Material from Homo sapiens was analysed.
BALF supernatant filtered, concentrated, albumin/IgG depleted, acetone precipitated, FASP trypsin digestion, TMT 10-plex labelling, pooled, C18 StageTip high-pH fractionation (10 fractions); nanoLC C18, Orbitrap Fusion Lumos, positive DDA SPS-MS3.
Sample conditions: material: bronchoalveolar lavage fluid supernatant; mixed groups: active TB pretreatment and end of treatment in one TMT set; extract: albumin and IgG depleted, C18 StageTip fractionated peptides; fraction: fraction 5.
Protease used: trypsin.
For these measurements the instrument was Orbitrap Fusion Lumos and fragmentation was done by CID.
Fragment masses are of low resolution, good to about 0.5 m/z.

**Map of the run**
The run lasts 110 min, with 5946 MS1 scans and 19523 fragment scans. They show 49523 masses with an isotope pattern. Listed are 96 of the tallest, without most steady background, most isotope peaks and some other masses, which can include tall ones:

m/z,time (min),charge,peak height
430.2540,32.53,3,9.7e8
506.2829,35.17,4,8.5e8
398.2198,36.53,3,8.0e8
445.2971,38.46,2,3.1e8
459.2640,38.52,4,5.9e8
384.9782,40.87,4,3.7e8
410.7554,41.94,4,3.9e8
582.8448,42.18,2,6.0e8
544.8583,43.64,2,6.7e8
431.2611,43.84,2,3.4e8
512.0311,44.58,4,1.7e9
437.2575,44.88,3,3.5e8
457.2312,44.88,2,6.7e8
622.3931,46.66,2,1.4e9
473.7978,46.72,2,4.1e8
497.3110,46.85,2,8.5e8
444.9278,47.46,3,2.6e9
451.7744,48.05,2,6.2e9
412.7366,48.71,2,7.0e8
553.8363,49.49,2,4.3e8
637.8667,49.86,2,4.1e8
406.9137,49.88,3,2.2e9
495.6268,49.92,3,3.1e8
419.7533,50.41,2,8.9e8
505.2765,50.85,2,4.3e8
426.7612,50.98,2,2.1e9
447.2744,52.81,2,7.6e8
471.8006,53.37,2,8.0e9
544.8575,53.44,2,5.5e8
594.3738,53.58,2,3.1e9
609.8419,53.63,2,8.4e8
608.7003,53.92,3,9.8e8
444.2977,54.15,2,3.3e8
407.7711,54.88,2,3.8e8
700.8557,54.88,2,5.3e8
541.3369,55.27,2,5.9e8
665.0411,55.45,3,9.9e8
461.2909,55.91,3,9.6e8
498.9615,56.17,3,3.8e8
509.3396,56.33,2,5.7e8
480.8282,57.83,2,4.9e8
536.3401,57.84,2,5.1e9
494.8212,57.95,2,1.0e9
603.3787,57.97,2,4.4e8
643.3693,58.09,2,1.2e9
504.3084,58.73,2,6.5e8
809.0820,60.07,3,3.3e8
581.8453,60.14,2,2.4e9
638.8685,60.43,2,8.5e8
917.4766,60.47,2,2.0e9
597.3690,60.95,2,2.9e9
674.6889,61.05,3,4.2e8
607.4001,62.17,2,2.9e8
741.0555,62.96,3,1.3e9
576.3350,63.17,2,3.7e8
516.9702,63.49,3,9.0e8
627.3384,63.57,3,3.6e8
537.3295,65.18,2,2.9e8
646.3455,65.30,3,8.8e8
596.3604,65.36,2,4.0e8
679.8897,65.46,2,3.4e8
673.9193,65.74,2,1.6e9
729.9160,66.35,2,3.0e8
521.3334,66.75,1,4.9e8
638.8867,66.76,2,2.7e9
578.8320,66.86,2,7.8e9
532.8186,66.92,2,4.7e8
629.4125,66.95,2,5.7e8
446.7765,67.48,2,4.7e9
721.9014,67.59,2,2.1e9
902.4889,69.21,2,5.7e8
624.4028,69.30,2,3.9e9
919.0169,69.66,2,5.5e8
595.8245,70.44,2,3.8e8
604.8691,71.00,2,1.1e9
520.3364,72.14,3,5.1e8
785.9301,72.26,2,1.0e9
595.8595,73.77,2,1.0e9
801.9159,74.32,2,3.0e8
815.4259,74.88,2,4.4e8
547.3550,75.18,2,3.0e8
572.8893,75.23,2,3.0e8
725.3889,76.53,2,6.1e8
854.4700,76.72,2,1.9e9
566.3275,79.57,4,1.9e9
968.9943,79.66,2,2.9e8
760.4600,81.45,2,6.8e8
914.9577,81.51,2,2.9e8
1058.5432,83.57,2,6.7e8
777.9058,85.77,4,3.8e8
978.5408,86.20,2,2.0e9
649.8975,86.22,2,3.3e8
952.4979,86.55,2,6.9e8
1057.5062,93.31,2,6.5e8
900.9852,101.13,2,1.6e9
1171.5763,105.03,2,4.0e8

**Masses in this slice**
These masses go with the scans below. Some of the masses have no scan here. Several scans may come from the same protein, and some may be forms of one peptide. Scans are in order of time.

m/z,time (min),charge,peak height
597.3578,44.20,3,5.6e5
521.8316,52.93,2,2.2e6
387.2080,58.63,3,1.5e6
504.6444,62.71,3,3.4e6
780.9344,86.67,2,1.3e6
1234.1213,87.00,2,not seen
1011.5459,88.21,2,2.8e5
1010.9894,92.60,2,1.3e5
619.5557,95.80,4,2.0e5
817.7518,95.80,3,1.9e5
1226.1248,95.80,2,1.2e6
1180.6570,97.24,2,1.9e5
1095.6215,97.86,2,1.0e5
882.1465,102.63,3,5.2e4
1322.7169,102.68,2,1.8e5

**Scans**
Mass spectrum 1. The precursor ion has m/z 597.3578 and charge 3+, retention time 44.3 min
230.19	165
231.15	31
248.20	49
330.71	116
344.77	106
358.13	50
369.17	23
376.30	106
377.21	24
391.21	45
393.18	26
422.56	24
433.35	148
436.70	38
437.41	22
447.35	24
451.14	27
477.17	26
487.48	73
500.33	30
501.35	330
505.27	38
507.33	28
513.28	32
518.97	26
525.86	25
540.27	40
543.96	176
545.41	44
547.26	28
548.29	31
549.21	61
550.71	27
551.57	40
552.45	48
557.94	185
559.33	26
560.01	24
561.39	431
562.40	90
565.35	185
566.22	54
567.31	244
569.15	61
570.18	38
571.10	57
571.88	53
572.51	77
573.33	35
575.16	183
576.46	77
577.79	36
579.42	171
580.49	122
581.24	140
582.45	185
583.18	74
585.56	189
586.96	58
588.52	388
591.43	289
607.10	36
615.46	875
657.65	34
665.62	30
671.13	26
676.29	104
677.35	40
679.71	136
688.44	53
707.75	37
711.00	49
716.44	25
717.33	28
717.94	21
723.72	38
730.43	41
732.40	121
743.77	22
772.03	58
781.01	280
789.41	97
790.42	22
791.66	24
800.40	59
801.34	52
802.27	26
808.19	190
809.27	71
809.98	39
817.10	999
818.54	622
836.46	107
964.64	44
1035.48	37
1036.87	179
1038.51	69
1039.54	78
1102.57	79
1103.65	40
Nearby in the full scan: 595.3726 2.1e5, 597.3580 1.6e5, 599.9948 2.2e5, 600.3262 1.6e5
Assignment: [TMT6plex]-TK[TMT6plex]PSELDQGK[TMT6plex] 99%
From: Isoform 2 of Rab-like protein 2A (RABL2A, Q9UBK7-2) (or a close relative)
Matched peaks: 615.46: b7^2 | 561.39: y3 | 501.35: b5^2 | 591.43: precursor-18^3 | 557.94: b6^2 | 433.35: y2 | 679.71: b8^2 | 344.77: b2^2 | 376.30: y1 | 676.29: y4 | 789.41: y5 | 562.40: y3 iso1 | 1102.57: y8 | 688.44: b2 | 677.35: y4 iso1 | 1103.65: y8 iso1 | 377.21: y1 iso1 | 790.42: y5 iso1

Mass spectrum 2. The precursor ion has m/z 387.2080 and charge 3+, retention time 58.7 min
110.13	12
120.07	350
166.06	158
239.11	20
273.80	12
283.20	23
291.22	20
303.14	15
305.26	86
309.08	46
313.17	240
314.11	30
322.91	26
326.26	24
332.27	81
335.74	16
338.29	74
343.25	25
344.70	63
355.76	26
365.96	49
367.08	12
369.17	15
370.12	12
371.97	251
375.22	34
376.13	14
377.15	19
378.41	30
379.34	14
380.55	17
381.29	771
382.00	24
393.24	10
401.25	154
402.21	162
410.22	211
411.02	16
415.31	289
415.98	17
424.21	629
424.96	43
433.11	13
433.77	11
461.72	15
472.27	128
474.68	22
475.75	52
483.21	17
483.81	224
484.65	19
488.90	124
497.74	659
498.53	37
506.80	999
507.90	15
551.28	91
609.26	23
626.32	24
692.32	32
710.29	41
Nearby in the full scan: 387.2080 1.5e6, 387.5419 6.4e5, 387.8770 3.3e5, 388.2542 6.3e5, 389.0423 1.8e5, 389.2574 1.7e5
Assignment: [TMT6plex]-LEHTHFF 99%
From: Ester hydrolase C11orf54 (C11orf54, Q9H0W9)
Matched peaks: 381.29: precursor-18^3 | 497.74: b6^2 | 424.21: b5^2 | 120.07: imm F | 415.31: b5-18^2 | 313.17: y2 | 166.06: y1 | 472.27: b2 | 488.90: b6-18^2 | 551.28: y4 | 305.26: b3^2 | 332.27: b6^3 | 344.70: y5^2 | 710.29: b4 | 355.76: b4^2 | 343.25: b1 | 609.26: b3

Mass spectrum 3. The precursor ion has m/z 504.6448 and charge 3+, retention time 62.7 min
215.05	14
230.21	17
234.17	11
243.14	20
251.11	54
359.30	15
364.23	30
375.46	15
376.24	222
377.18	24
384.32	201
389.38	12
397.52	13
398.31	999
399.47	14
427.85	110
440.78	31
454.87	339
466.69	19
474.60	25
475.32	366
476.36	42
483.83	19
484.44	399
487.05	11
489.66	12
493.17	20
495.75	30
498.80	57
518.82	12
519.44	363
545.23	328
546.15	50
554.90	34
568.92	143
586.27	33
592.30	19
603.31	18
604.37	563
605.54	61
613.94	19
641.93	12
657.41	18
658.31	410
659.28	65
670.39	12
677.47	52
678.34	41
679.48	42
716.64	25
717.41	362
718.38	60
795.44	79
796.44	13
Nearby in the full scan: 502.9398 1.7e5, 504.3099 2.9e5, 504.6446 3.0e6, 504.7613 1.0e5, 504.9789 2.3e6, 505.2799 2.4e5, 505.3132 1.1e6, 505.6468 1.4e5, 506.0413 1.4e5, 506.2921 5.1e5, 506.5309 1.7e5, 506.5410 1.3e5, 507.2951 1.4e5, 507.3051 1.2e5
Assignment: [TMT6plex]-VSELHLEVK[TMT6plex] 99%
From: Protein kinase C and casein kinase substrate in neurons protein 2 (PACSIN2, Q9UNF0)
Matched peaks: 398.31: b5^2 | 604.37: y3 | 658.31: b4 | 484.44: y6^2 | 475.32: y2 | 519.44: b7^2 | 717.41: y4 | 454.87: b6^2 | 545.23: b3 | 376.24: y1 | 568.92: b8^2 | 427.85: y5^2 | 795.44: b5 | 659.28: b4 iso1 | 605.54: y3 iso1 | 718.38: y4 iso1 | 546.15: b3 iso1 | 476.36: y2 iso1 | 586.27: y3-18 | 377.18: y1 iso1 | 796.44: b5 iso1

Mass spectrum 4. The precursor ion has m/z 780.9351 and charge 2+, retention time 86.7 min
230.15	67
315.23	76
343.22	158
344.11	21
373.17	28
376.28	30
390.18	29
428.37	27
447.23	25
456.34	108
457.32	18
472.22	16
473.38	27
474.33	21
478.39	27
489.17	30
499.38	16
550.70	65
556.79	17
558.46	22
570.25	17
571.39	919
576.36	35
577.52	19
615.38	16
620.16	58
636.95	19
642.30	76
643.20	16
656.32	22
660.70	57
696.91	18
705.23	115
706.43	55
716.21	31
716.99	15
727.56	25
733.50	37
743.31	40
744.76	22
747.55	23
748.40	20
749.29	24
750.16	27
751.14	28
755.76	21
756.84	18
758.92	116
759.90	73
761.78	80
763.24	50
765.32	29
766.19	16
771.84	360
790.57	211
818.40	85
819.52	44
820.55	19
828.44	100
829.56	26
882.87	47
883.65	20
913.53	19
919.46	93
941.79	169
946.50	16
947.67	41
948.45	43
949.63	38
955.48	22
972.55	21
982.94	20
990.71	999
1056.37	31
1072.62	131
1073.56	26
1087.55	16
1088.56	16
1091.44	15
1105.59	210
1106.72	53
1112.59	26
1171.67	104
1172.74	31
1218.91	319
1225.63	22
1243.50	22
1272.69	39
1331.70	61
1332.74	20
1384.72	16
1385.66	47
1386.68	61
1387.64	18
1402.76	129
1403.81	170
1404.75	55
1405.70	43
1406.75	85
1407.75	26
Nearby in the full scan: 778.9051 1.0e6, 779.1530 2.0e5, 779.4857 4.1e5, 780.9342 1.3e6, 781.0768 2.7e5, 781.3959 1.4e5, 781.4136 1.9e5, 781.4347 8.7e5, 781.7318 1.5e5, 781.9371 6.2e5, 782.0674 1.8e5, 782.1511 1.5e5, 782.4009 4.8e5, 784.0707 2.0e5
Assignment: [TMT6plex]-LLDAEGLMVTGGR 99%
From: Apolipoprotein B receptor (APOBR, Q0VD83)
Matched peaks: 990.71: y10 | 571.39: b3 | 771.84: precursor-18^2 | 1218.91: y12 | 790.57: y8 | 1105.59: y11 | 941.79: b7 | 343.22: b1 | 1072.62: b8 | 456.34: b2 | 1171.67: b9 | 828.44: b6 | 919.46: y9 | 642.30: b4 | 315.23: a1 | 1386.68: b12 | 1106.72: y11 iso1 | 1272.69: b10 | 733.50: y7 | 1172.74: b9 iso1 | 489.17: y5 | 390.18: y4 | 373.17: y4-17 | 428.37: a2 | 829.56: b6 iso1 | 1073.56: b8 iso1 | 972.55: y10-18 | 457.32: b2 iso1 | 1387.64: b12 iso1 | 643.20: b4 iso1

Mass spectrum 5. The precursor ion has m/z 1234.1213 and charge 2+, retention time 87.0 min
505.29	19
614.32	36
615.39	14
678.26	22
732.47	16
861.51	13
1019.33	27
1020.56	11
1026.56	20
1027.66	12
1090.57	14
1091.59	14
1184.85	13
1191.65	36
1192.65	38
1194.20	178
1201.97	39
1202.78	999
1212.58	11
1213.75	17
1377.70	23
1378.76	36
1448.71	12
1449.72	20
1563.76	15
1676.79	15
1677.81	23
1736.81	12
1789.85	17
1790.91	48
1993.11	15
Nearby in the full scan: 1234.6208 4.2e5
Assignment: [TMT6plex]-M[Oxidation]VSDINNAWGC[Carbamidomethyl]LEQVEK[TMT6plex] 90%
From: Alpha-actinin-1 (ACTN1, P12814)
Matched peaks: 1191.65: y8 | 1019.33: b7 | 1377.70: y9 | 678.26: b4 | 505.29: y2 | 732.47: y4 | 1090.57: b8 | 861.51: y5

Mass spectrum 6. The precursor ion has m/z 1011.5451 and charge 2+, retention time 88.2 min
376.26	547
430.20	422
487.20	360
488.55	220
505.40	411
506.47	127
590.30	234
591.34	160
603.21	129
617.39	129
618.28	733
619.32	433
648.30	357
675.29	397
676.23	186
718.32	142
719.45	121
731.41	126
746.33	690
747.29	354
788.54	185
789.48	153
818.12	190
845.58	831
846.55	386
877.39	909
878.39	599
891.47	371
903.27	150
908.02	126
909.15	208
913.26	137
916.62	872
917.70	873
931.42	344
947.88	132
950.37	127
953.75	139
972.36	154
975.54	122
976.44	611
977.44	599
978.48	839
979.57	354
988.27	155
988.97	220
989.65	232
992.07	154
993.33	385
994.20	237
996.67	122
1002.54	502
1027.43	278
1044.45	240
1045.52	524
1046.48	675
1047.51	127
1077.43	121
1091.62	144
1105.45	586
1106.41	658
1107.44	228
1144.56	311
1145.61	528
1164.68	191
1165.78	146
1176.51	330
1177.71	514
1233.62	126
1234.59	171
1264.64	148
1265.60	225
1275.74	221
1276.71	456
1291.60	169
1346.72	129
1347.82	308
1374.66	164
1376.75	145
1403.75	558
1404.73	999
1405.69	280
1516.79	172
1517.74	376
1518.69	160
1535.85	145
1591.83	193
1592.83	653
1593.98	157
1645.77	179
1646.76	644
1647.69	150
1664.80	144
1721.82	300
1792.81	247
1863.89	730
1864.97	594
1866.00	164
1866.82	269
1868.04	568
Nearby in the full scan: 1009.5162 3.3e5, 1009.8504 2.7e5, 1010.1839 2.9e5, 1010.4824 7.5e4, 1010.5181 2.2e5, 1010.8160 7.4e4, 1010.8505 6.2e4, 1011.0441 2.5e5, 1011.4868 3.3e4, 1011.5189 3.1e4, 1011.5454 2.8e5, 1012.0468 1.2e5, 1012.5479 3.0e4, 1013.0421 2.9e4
Assignment: [TMT6plex]-AEGMGAMVEAGGLLEK[TMT6plex] selected as M+1 99%
From: Apolipoprotein B receptor (APOBR, Q0VD83)
Matched peaks: 877.39: b7 | 916.62: y7 | 845.58: y6 | 618.28: b4 or y3 | 746.33: b6 | 976.44: b8 | 878.39: b7 iso1 | 1105.45: b9 | 1403.75: y12 | 376.26: y1 | 1045.52: y8 | 430.20: b2 | 505.40: y2 | 675.29: b5 | 846.55: y6 iso1 | 487.20: b3 | 747.29: b6 iso1 | 1176.51: b10 | 1144.56: y9 | 590.30: a4 | 1275.74: y10 | 1591.83: y14 | 676.23: b5 iso1 | 788.54: y5 | 1645.77: b15 | 1516.79: b14 | 718.32: a6 | 1346.72: y11 | 506.47: y2 iso1 | 1233.62: b11 | 731.41: y4

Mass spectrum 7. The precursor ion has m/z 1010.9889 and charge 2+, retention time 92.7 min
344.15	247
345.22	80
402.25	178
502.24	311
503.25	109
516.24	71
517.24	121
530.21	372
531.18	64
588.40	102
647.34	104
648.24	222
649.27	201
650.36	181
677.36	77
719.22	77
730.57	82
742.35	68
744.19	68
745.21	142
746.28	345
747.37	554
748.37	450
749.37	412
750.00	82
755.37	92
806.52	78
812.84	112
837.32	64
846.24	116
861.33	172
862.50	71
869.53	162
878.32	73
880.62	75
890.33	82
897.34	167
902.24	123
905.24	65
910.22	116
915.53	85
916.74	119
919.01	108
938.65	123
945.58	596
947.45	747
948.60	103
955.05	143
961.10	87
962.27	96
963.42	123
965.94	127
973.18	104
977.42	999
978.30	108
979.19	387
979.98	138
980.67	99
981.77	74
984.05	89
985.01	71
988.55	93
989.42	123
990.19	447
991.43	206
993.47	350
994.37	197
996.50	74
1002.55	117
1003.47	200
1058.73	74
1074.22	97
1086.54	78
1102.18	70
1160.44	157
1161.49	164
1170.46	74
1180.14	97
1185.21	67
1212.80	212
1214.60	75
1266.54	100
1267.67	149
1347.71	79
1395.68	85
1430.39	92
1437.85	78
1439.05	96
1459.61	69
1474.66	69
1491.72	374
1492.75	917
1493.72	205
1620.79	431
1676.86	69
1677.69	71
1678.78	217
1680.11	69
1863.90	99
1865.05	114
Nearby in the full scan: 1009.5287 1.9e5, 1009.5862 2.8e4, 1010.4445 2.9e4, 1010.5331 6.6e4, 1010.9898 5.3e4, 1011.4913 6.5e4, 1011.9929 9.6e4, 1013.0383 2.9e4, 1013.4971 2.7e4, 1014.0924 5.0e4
Assignment: [TMT6plex]-NWPQFEEWSADLNR 99%
From: Protein kinase C and casein kinase substrate in neurons protein 2 (PACSIN2, Q9UNF0)
Matched peaks: 990.19: y8 | 1491.72: y12 | 530.21: b2 | 746.28: y12^2 | 502.24: a2 | 344.15: b1 | 1003.47: a6 | 402.25: y3 | 861.33: y7 | 1160.44: b7 | 902.24: b5 | 517.24: y4 | 588.40: y5 | 1266.54: y10 | 755.37: b4 | 862.50: y7 iso1 | 1474.66: y12-17 | 531.18: b2 iso1

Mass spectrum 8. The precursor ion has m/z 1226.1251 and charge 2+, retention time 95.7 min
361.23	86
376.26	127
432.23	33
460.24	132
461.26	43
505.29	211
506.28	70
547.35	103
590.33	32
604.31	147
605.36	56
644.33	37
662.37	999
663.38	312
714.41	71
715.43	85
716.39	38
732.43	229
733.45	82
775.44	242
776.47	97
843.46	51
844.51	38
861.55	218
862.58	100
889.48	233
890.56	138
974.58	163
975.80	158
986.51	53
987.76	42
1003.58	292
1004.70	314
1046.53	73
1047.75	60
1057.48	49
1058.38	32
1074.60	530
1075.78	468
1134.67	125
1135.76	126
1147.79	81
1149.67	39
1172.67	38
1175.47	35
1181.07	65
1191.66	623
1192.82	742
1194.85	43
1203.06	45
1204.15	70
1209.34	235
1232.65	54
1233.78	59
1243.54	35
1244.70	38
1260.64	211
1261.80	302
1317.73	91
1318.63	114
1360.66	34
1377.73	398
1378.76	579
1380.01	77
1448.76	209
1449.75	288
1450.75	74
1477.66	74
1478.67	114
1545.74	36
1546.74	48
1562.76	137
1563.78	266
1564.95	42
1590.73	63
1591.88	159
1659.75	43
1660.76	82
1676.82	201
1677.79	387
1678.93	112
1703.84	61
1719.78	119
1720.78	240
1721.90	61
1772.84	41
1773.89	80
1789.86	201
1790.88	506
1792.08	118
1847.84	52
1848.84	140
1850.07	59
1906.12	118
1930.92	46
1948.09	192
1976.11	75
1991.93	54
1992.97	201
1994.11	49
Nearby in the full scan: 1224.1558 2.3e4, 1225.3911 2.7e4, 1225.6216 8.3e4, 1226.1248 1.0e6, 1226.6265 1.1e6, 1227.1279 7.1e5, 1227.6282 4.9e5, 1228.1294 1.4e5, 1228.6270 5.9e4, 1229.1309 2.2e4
Against scan 5, the neutral mass is about 15.99 Da lighter. Shared peaks include that scan's y2, y4, y5, y8 and y9. Moved by the same mass: scan 5's b4 to 662.37, b7 to 1003.58, b8 to 1074.60.
Assignment: [TMT6plex]-MVSDINNAWGC[Carbamidomethyl]LEQVEK[TMT6plex] 99%
From: Alpha-actinin-1 (ACTN1, P12814)
Matched peaks: 662.37: b4 | 1191.66: y8 | 1074.60: b8 | 1377.73: y9 | 663.38: b4 iso1 | 1003.58: b7 | 775.44: b5 | 889.48: b6 | 732.43: y4 | 861.55: y5 | 505.29: y2 | 1260.64: b9 | 1448.76: y10 | 1789.86: y13 | 1676.82: y12 | 974.58: y6 | 604.31: y3 | 890.56: b6 iso1 | 1562.76: y11 | 460.24: b2 | 376.26: y1 | 1134.67: y7 | 1719.78: b13 | 547.35: b3 | 862.58: y5 iso1 | 776.47: b5 iso1 | 1317.73: b10 | 361.23: b1 | 715.43: y4-17 | 733.45: y4 iso1 | 1477.66: b11 | 714.41: y4-18 | 506.28: y2 iso1 | 1590.73: b12 | 605.36: y3 iso1 | 1232.65: a9 | 1991.93: y15 | 986.51: b7-17 | 1847.84: b14 | 843.46: y5-18 | 1057.48: b8-17 | 1659.75: y12-17 | 461.26: b2 iso1 | 1772.84: y13-17 | 716.39: y4-17 iso1 | 644.33: b4-18 | 1545.74: y11-17 | 1243.54: b9-17 | 1360.66: y9-17 | 432.23: a2 | 1058.38: b8-17 iso1

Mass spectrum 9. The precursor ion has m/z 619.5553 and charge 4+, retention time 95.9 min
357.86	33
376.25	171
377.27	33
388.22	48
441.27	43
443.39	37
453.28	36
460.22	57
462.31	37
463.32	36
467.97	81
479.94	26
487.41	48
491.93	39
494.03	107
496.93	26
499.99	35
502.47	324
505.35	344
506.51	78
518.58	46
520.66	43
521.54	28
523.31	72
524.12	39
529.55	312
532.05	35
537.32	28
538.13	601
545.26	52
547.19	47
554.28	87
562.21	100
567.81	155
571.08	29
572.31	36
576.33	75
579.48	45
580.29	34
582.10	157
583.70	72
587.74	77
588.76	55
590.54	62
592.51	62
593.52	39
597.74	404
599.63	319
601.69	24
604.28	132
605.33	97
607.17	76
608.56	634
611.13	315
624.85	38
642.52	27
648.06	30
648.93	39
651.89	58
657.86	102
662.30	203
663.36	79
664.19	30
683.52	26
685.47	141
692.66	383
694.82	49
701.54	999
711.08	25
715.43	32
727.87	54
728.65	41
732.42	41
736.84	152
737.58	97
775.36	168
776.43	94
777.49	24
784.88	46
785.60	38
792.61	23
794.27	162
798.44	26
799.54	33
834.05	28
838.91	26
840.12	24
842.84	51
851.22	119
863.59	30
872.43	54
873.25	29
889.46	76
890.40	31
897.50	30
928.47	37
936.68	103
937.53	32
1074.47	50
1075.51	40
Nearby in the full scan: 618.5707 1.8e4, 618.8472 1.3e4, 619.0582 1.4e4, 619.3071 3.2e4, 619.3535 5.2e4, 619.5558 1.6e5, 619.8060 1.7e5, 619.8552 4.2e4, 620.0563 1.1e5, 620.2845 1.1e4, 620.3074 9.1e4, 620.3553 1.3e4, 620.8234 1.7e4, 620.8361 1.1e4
Compared with scan 8, the neutral mass is about 23.96 Da heavier. Recurring here: scan 8's b4, b5, b6, b8, y1, y2, y3 and y4.
Assignment: [TMT6plex]-MVSDINNAWGC[Carbamidomethyl]LEQVEK[TMT6plex] with an aluminium ion in place of three protons (+23.958 Da); the site is not settled 90%
From: Alpha-actinin-1 (ACTN1, P12814)
Matched peaks: 701.54: y9^2 | 608.56: y8^2 | 538.13: b8^2 | 505.35: y2 | 502.47: b7^2 | 662.30: b4 | 376.25: y1 | 775.36: b5 | 794.27: y11^2 | 736.84: y10^2 | 604.28: y3 | 851.22: y12^2 | 936.68: b14^2 | 776.43: b5 iso1 | 663.36: b4 iso1 | 506.51: y2 iso1 | 889.46: b6 | 460.22: b2 | 1074.47: b8 | 547.19: b3 | 732.42: y4 | 1075.51: b8 iso1 | 377.27: y1 iso1 | 890.40: b6 iso1

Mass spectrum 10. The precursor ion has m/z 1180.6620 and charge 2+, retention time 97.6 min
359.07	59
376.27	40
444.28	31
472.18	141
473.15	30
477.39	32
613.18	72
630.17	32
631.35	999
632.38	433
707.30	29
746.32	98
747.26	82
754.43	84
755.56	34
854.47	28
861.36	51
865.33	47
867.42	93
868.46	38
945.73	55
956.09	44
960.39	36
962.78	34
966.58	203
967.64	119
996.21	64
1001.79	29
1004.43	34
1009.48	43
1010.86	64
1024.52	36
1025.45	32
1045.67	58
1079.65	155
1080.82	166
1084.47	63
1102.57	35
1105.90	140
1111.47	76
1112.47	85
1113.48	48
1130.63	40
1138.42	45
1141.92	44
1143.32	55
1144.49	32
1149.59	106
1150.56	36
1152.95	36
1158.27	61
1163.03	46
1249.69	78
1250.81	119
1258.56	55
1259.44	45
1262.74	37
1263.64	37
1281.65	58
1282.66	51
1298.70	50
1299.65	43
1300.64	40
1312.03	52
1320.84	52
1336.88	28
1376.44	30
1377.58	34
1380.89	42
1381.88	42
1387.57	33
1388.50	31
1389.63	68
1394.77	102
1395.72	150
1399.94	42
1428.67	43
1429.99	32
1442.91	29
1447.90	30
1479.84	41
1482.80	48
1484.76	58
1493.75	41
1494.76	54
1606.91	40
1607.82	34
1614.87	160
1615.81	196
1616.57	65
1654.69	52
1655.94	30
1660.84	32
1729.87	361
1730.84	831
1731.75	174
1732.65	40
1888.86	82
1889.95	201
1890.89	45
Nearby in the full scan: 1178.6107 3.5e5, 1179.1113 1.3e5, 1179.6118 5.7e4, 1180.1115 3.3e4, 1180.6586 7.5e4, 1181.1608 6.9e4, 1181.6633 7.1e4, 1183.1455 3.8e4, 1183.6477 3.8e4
Assignment: [TMT6plex]-EIPGGALVLVASYDDPGTK[TMT6plex] 99%
From: Protein FAM3D (FAM3D, Q96BQ1)
Matched peaks: 631.35: y4 | 632.38: y4 iso1 | 1729.87: b15 | 966.58: b8 | 1615.81: b14 iso1 | 1614.87: b14 | 1079.65: b9 | 472.18: b2 | 967.64: b8 iso1 | 1394.77: y11 | 746.32: y5 | 867.42: b7 | 754.43: b6 | 1888.86: y17 | 1249.69: b11 | 1111.47: y8 | 359.07: b1 | 1281.65: y10 | 861.36: y6 | 1282.66: y10 iso1 | 1493.75: y12 | 376.27: y1 | 1606.91: y13 | 868.46: b7 iso1 | 1024.52: y7 | 1607.82: y13 iso1 | 1377.58: y11-17 | 755.56: b6 iso1 | 477.39: y2 | 1660.84: y14-17 | 444.28: a2 | 473.15: b2 iso1 | 1336.88: b12

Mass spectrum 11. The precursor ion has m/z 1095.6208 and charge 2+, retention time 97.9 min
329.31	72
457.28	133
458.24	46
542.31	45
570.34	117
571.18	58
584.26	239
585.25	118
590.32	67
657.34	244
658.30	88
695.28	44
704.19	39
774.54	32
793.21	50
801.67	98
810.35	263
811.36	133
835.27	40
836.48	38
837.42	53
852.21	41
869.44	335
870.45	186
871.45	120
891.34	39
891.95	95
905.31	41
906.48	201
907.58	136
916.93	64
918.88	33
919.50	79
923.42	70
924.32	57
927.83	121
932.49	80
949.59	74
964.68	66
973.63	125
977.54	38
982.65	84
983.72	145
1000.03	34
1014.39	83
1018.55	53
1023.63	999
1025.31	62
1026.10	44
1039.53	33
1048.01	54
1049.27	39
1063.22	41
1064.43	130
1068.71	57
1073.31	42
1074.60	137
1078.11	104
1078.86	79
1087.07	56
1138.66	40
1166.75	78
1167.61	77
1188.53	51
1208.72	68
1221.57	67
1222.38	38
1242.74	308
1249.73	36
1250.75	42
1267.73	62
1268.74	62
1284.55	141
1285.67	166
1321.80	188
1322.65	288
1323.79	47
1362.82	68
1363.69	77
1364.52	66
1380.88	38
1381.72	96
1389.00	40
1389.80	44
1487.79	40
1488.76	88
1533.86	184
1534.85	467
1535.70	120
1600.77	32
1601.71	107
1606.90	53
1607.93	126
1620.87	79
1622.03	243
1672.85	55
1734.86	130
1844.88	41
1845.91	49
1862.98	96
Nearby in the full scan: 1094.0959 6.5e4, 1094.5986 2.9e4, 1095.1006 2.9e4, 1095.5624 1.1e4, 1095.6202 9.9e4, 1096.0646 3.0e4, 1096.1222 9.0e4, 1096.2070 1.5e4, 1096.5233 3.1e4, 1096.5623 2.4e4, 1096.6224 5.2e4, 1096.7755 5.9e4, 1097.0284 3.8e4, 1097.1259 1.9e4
Assignment: [TMT6plex]-VQLSPDLLATLPEPASPGR 99%
From: Hepatocyte growth factor activator serine protease (HGFAC, Q04756)
Matched peaks: 869.44: b6 | 810.35: y8 | 657.34: b4 | 584.26: y6 | 906.48: y9-17 | 1321.80: y13 | 870.45: b6 iso1 | 1533.86: y15 | 907.58: y9-17 iso1 | 457.28: b2 | 811.36: y8 iso1 | 585.25: y6 iso1 | 570.34: b3 | 658.30: b4 iso1 | 982.65: b7 | 1620.87: y16 | 1166.75: b9 | 1363.69: b11-17 | 923.42: y9 | 1208.72: y12 | 1362.82: b11-18 | 1364.52: b11-17 iso1 | 1267.73: b10 | 1268.74: b10 iso1 | 571.18: b3 iso1 | 1606.90: b13 | 458.24: b2 iso1 | 542.31: a3 | 695.28: y7-18 | 1250.75: b10-17 | 1138.66: a9 | 1380.88: b11 | 1249.73: b10-18

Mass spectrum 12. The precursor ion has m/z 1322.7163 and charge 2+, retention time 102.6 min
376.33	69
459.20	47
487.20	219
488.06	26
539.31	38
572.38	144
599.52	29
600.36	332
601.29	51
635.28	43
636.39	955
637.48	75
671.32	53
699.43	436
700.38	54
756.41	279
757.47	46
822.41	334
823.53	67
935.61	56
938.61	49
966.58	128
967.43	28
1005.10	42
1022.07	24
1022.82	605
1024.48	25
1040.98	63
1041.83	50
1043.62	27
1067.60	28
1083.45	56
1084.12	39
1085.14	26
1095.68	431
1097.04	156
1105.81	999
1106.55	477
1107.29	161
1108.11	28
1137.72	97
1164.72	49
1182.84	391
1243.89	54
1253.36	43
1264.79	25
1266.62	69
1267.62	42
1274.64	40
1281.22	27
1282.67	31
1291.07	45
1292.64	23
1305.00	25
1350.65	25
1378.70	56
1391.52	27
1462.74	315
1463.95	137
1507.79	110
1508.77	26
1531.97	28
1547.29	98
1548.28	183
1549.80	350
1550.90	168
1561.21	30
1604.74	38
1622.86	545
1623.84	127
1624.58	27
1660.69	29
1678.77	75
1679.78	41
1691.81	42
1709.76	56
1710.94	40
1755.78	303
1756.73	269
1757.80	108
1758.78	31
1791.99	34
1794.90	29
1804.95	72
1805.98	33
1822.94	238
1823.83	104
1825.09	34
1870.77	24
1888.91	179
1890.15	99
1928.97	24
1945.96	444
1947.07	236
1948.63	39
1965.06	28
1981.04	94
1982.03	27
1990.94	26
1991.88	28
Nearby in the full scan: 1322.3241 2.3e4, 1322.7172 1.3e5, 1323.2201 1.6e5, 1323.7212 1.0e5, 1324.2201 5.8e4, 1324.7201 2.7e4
Assignment: [TMT6plex]-EQIVGPLESPVEDSLWPYK[TMT6plex] 99%
From: Deoxynucleoside triphosphate triphosphohydrolase SAMHD1 (SAMHD1, Q9Y3Z3)
Matched peaks: 636.39: y3 | 1022.82: y16^2 or y6 | 1622.86: b13 | 1945.96: y15 | 699.43: b4 | 1095.68: b8 | 1182.84: b9 | 1549.80: y11 | 822.41: y4 | 600.36: b3 | 1462.74: y10 | 756.41: b5 | 1822.94: b15 | 1947.07: y15 iso1 | 487.20: b2 | 1888.91: y14 | 1550.90: y11 iso1 | 572.38: a3 | 966.58: b7 | 1623.84: b13 iso1 | 1507.79: b12 | 1823.83: b15 iso1 | 1137.72: y7 | 1981.04: a16 | 637.48: y3 iso1 | 1678.77: y12 | 1804.95: b15-18 | 376.33: y1 | 1266.62: y8 | 823.53: y4 iso1 | 935.61: y5 | 1378.70: b11 | 1709.76: b14 | 700.38: b4 iso1 | 671.32: a4 | 601.29: b3 iso1 | 1164.72: b9-18 | 938.61: a7 | 459.20: a2 | 757.47: b5 iso1 | 1267.62: y8 iso1 | 1691.81: b14-18 | 1679.78: y12 iso1 | 1710.94: b14 iso1 | 1604.74: b13-18 | 539.31: y2 | 1791.99: y13 | 967.43: b7 iso1 | 1991.88: b16-18 iso1 | 1067.60: a8 | 1990.94: b16-18 | 1508.77: b12 iso1 | 488.06: b2 iso1 | 1928.97: y15-17

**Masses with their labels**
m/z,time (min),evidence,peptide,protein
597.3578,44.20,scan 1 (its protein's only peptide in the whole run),[TMT6plex]-TK[TMT6plex]PSELDQGK[TMT6plex],RABL2A (or a close relative) (rests on one peptide)
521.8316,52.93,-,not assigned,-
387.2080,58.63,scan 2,[TMT6plex]-LEHTHFF,C11orf54
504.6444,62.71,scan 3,[TMT6plex]-VSELHLEVK[TMT6plex],PACSIN2
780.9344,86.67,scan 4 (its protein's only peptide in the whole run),[TMT6plex]-LLDAEGLMVTGGR,APOBR (rests on one peptide)
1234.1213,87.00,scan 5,[TMT6plex]-M[Oxidation]VSDINNAWGC[Carbamidomethyl]LEQVEK[TMT6plex],ACTN1
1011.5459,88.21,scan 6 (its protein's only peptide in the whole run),[TMT6plex]-AEGMGAMVEAGGLLEK[TMT6plex] selected as M+1,APOBR (rests on one peptide)
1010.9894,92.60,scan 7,[TMT6plex]-NWPQFEEWSADLNR,PACSIN2
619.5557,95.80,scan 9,[TMT6plex]-MVSDINNAWGC[Carbamidomethyl]LEQVEK[TMT6plex] with an aluminium ion in place of three protons (+23.958 Da) (unlocalised),ACTN1
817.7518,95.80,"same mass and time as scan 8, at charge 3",[TMT6plex]-MVSDINNAWGC[Carbamidomethyl]LEQVEK[TMT6plex],ACTN1
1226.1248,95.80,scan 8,[TMT6plex]-MVSDINNAWGC[Carbamidomethyl]LEQVEK[TMT6plex],ACTN1
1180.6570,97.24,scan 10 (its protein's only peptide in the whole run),[TMT6plex]-EIPGGALVLVASYDDPGTK[TMT6plex],FAM3D (rests on one peptide)
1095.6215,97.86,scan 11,[TMT6plex]-VQLSPDLLATLPEPASPGR,HGFAC
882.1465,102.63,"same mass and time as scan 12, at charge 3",[TMT6plex]-EQIVGPLESPVEDSLWPYK[TMT6plex],SAMHD1
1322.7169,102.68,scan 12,[TMT6plex]-EQIVGPLESPVEDSLWPYK[TMT6plex],SAMHD1

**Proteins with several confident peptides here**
- Scans 3 and 7: 2 peptides of Protein kinase C and casein kinase substrate in neurons protein 2 (PACSIN2, Q9UNF0). These scans cover residues 93-101 and 297-310 of its 486 residues.
- Scans 4 and 6: 2 peptides of Apolipoprotein B receptor (APOBR, Q0VD83). These scans cover residues 865-880 and 916-928 of its 1097 residues.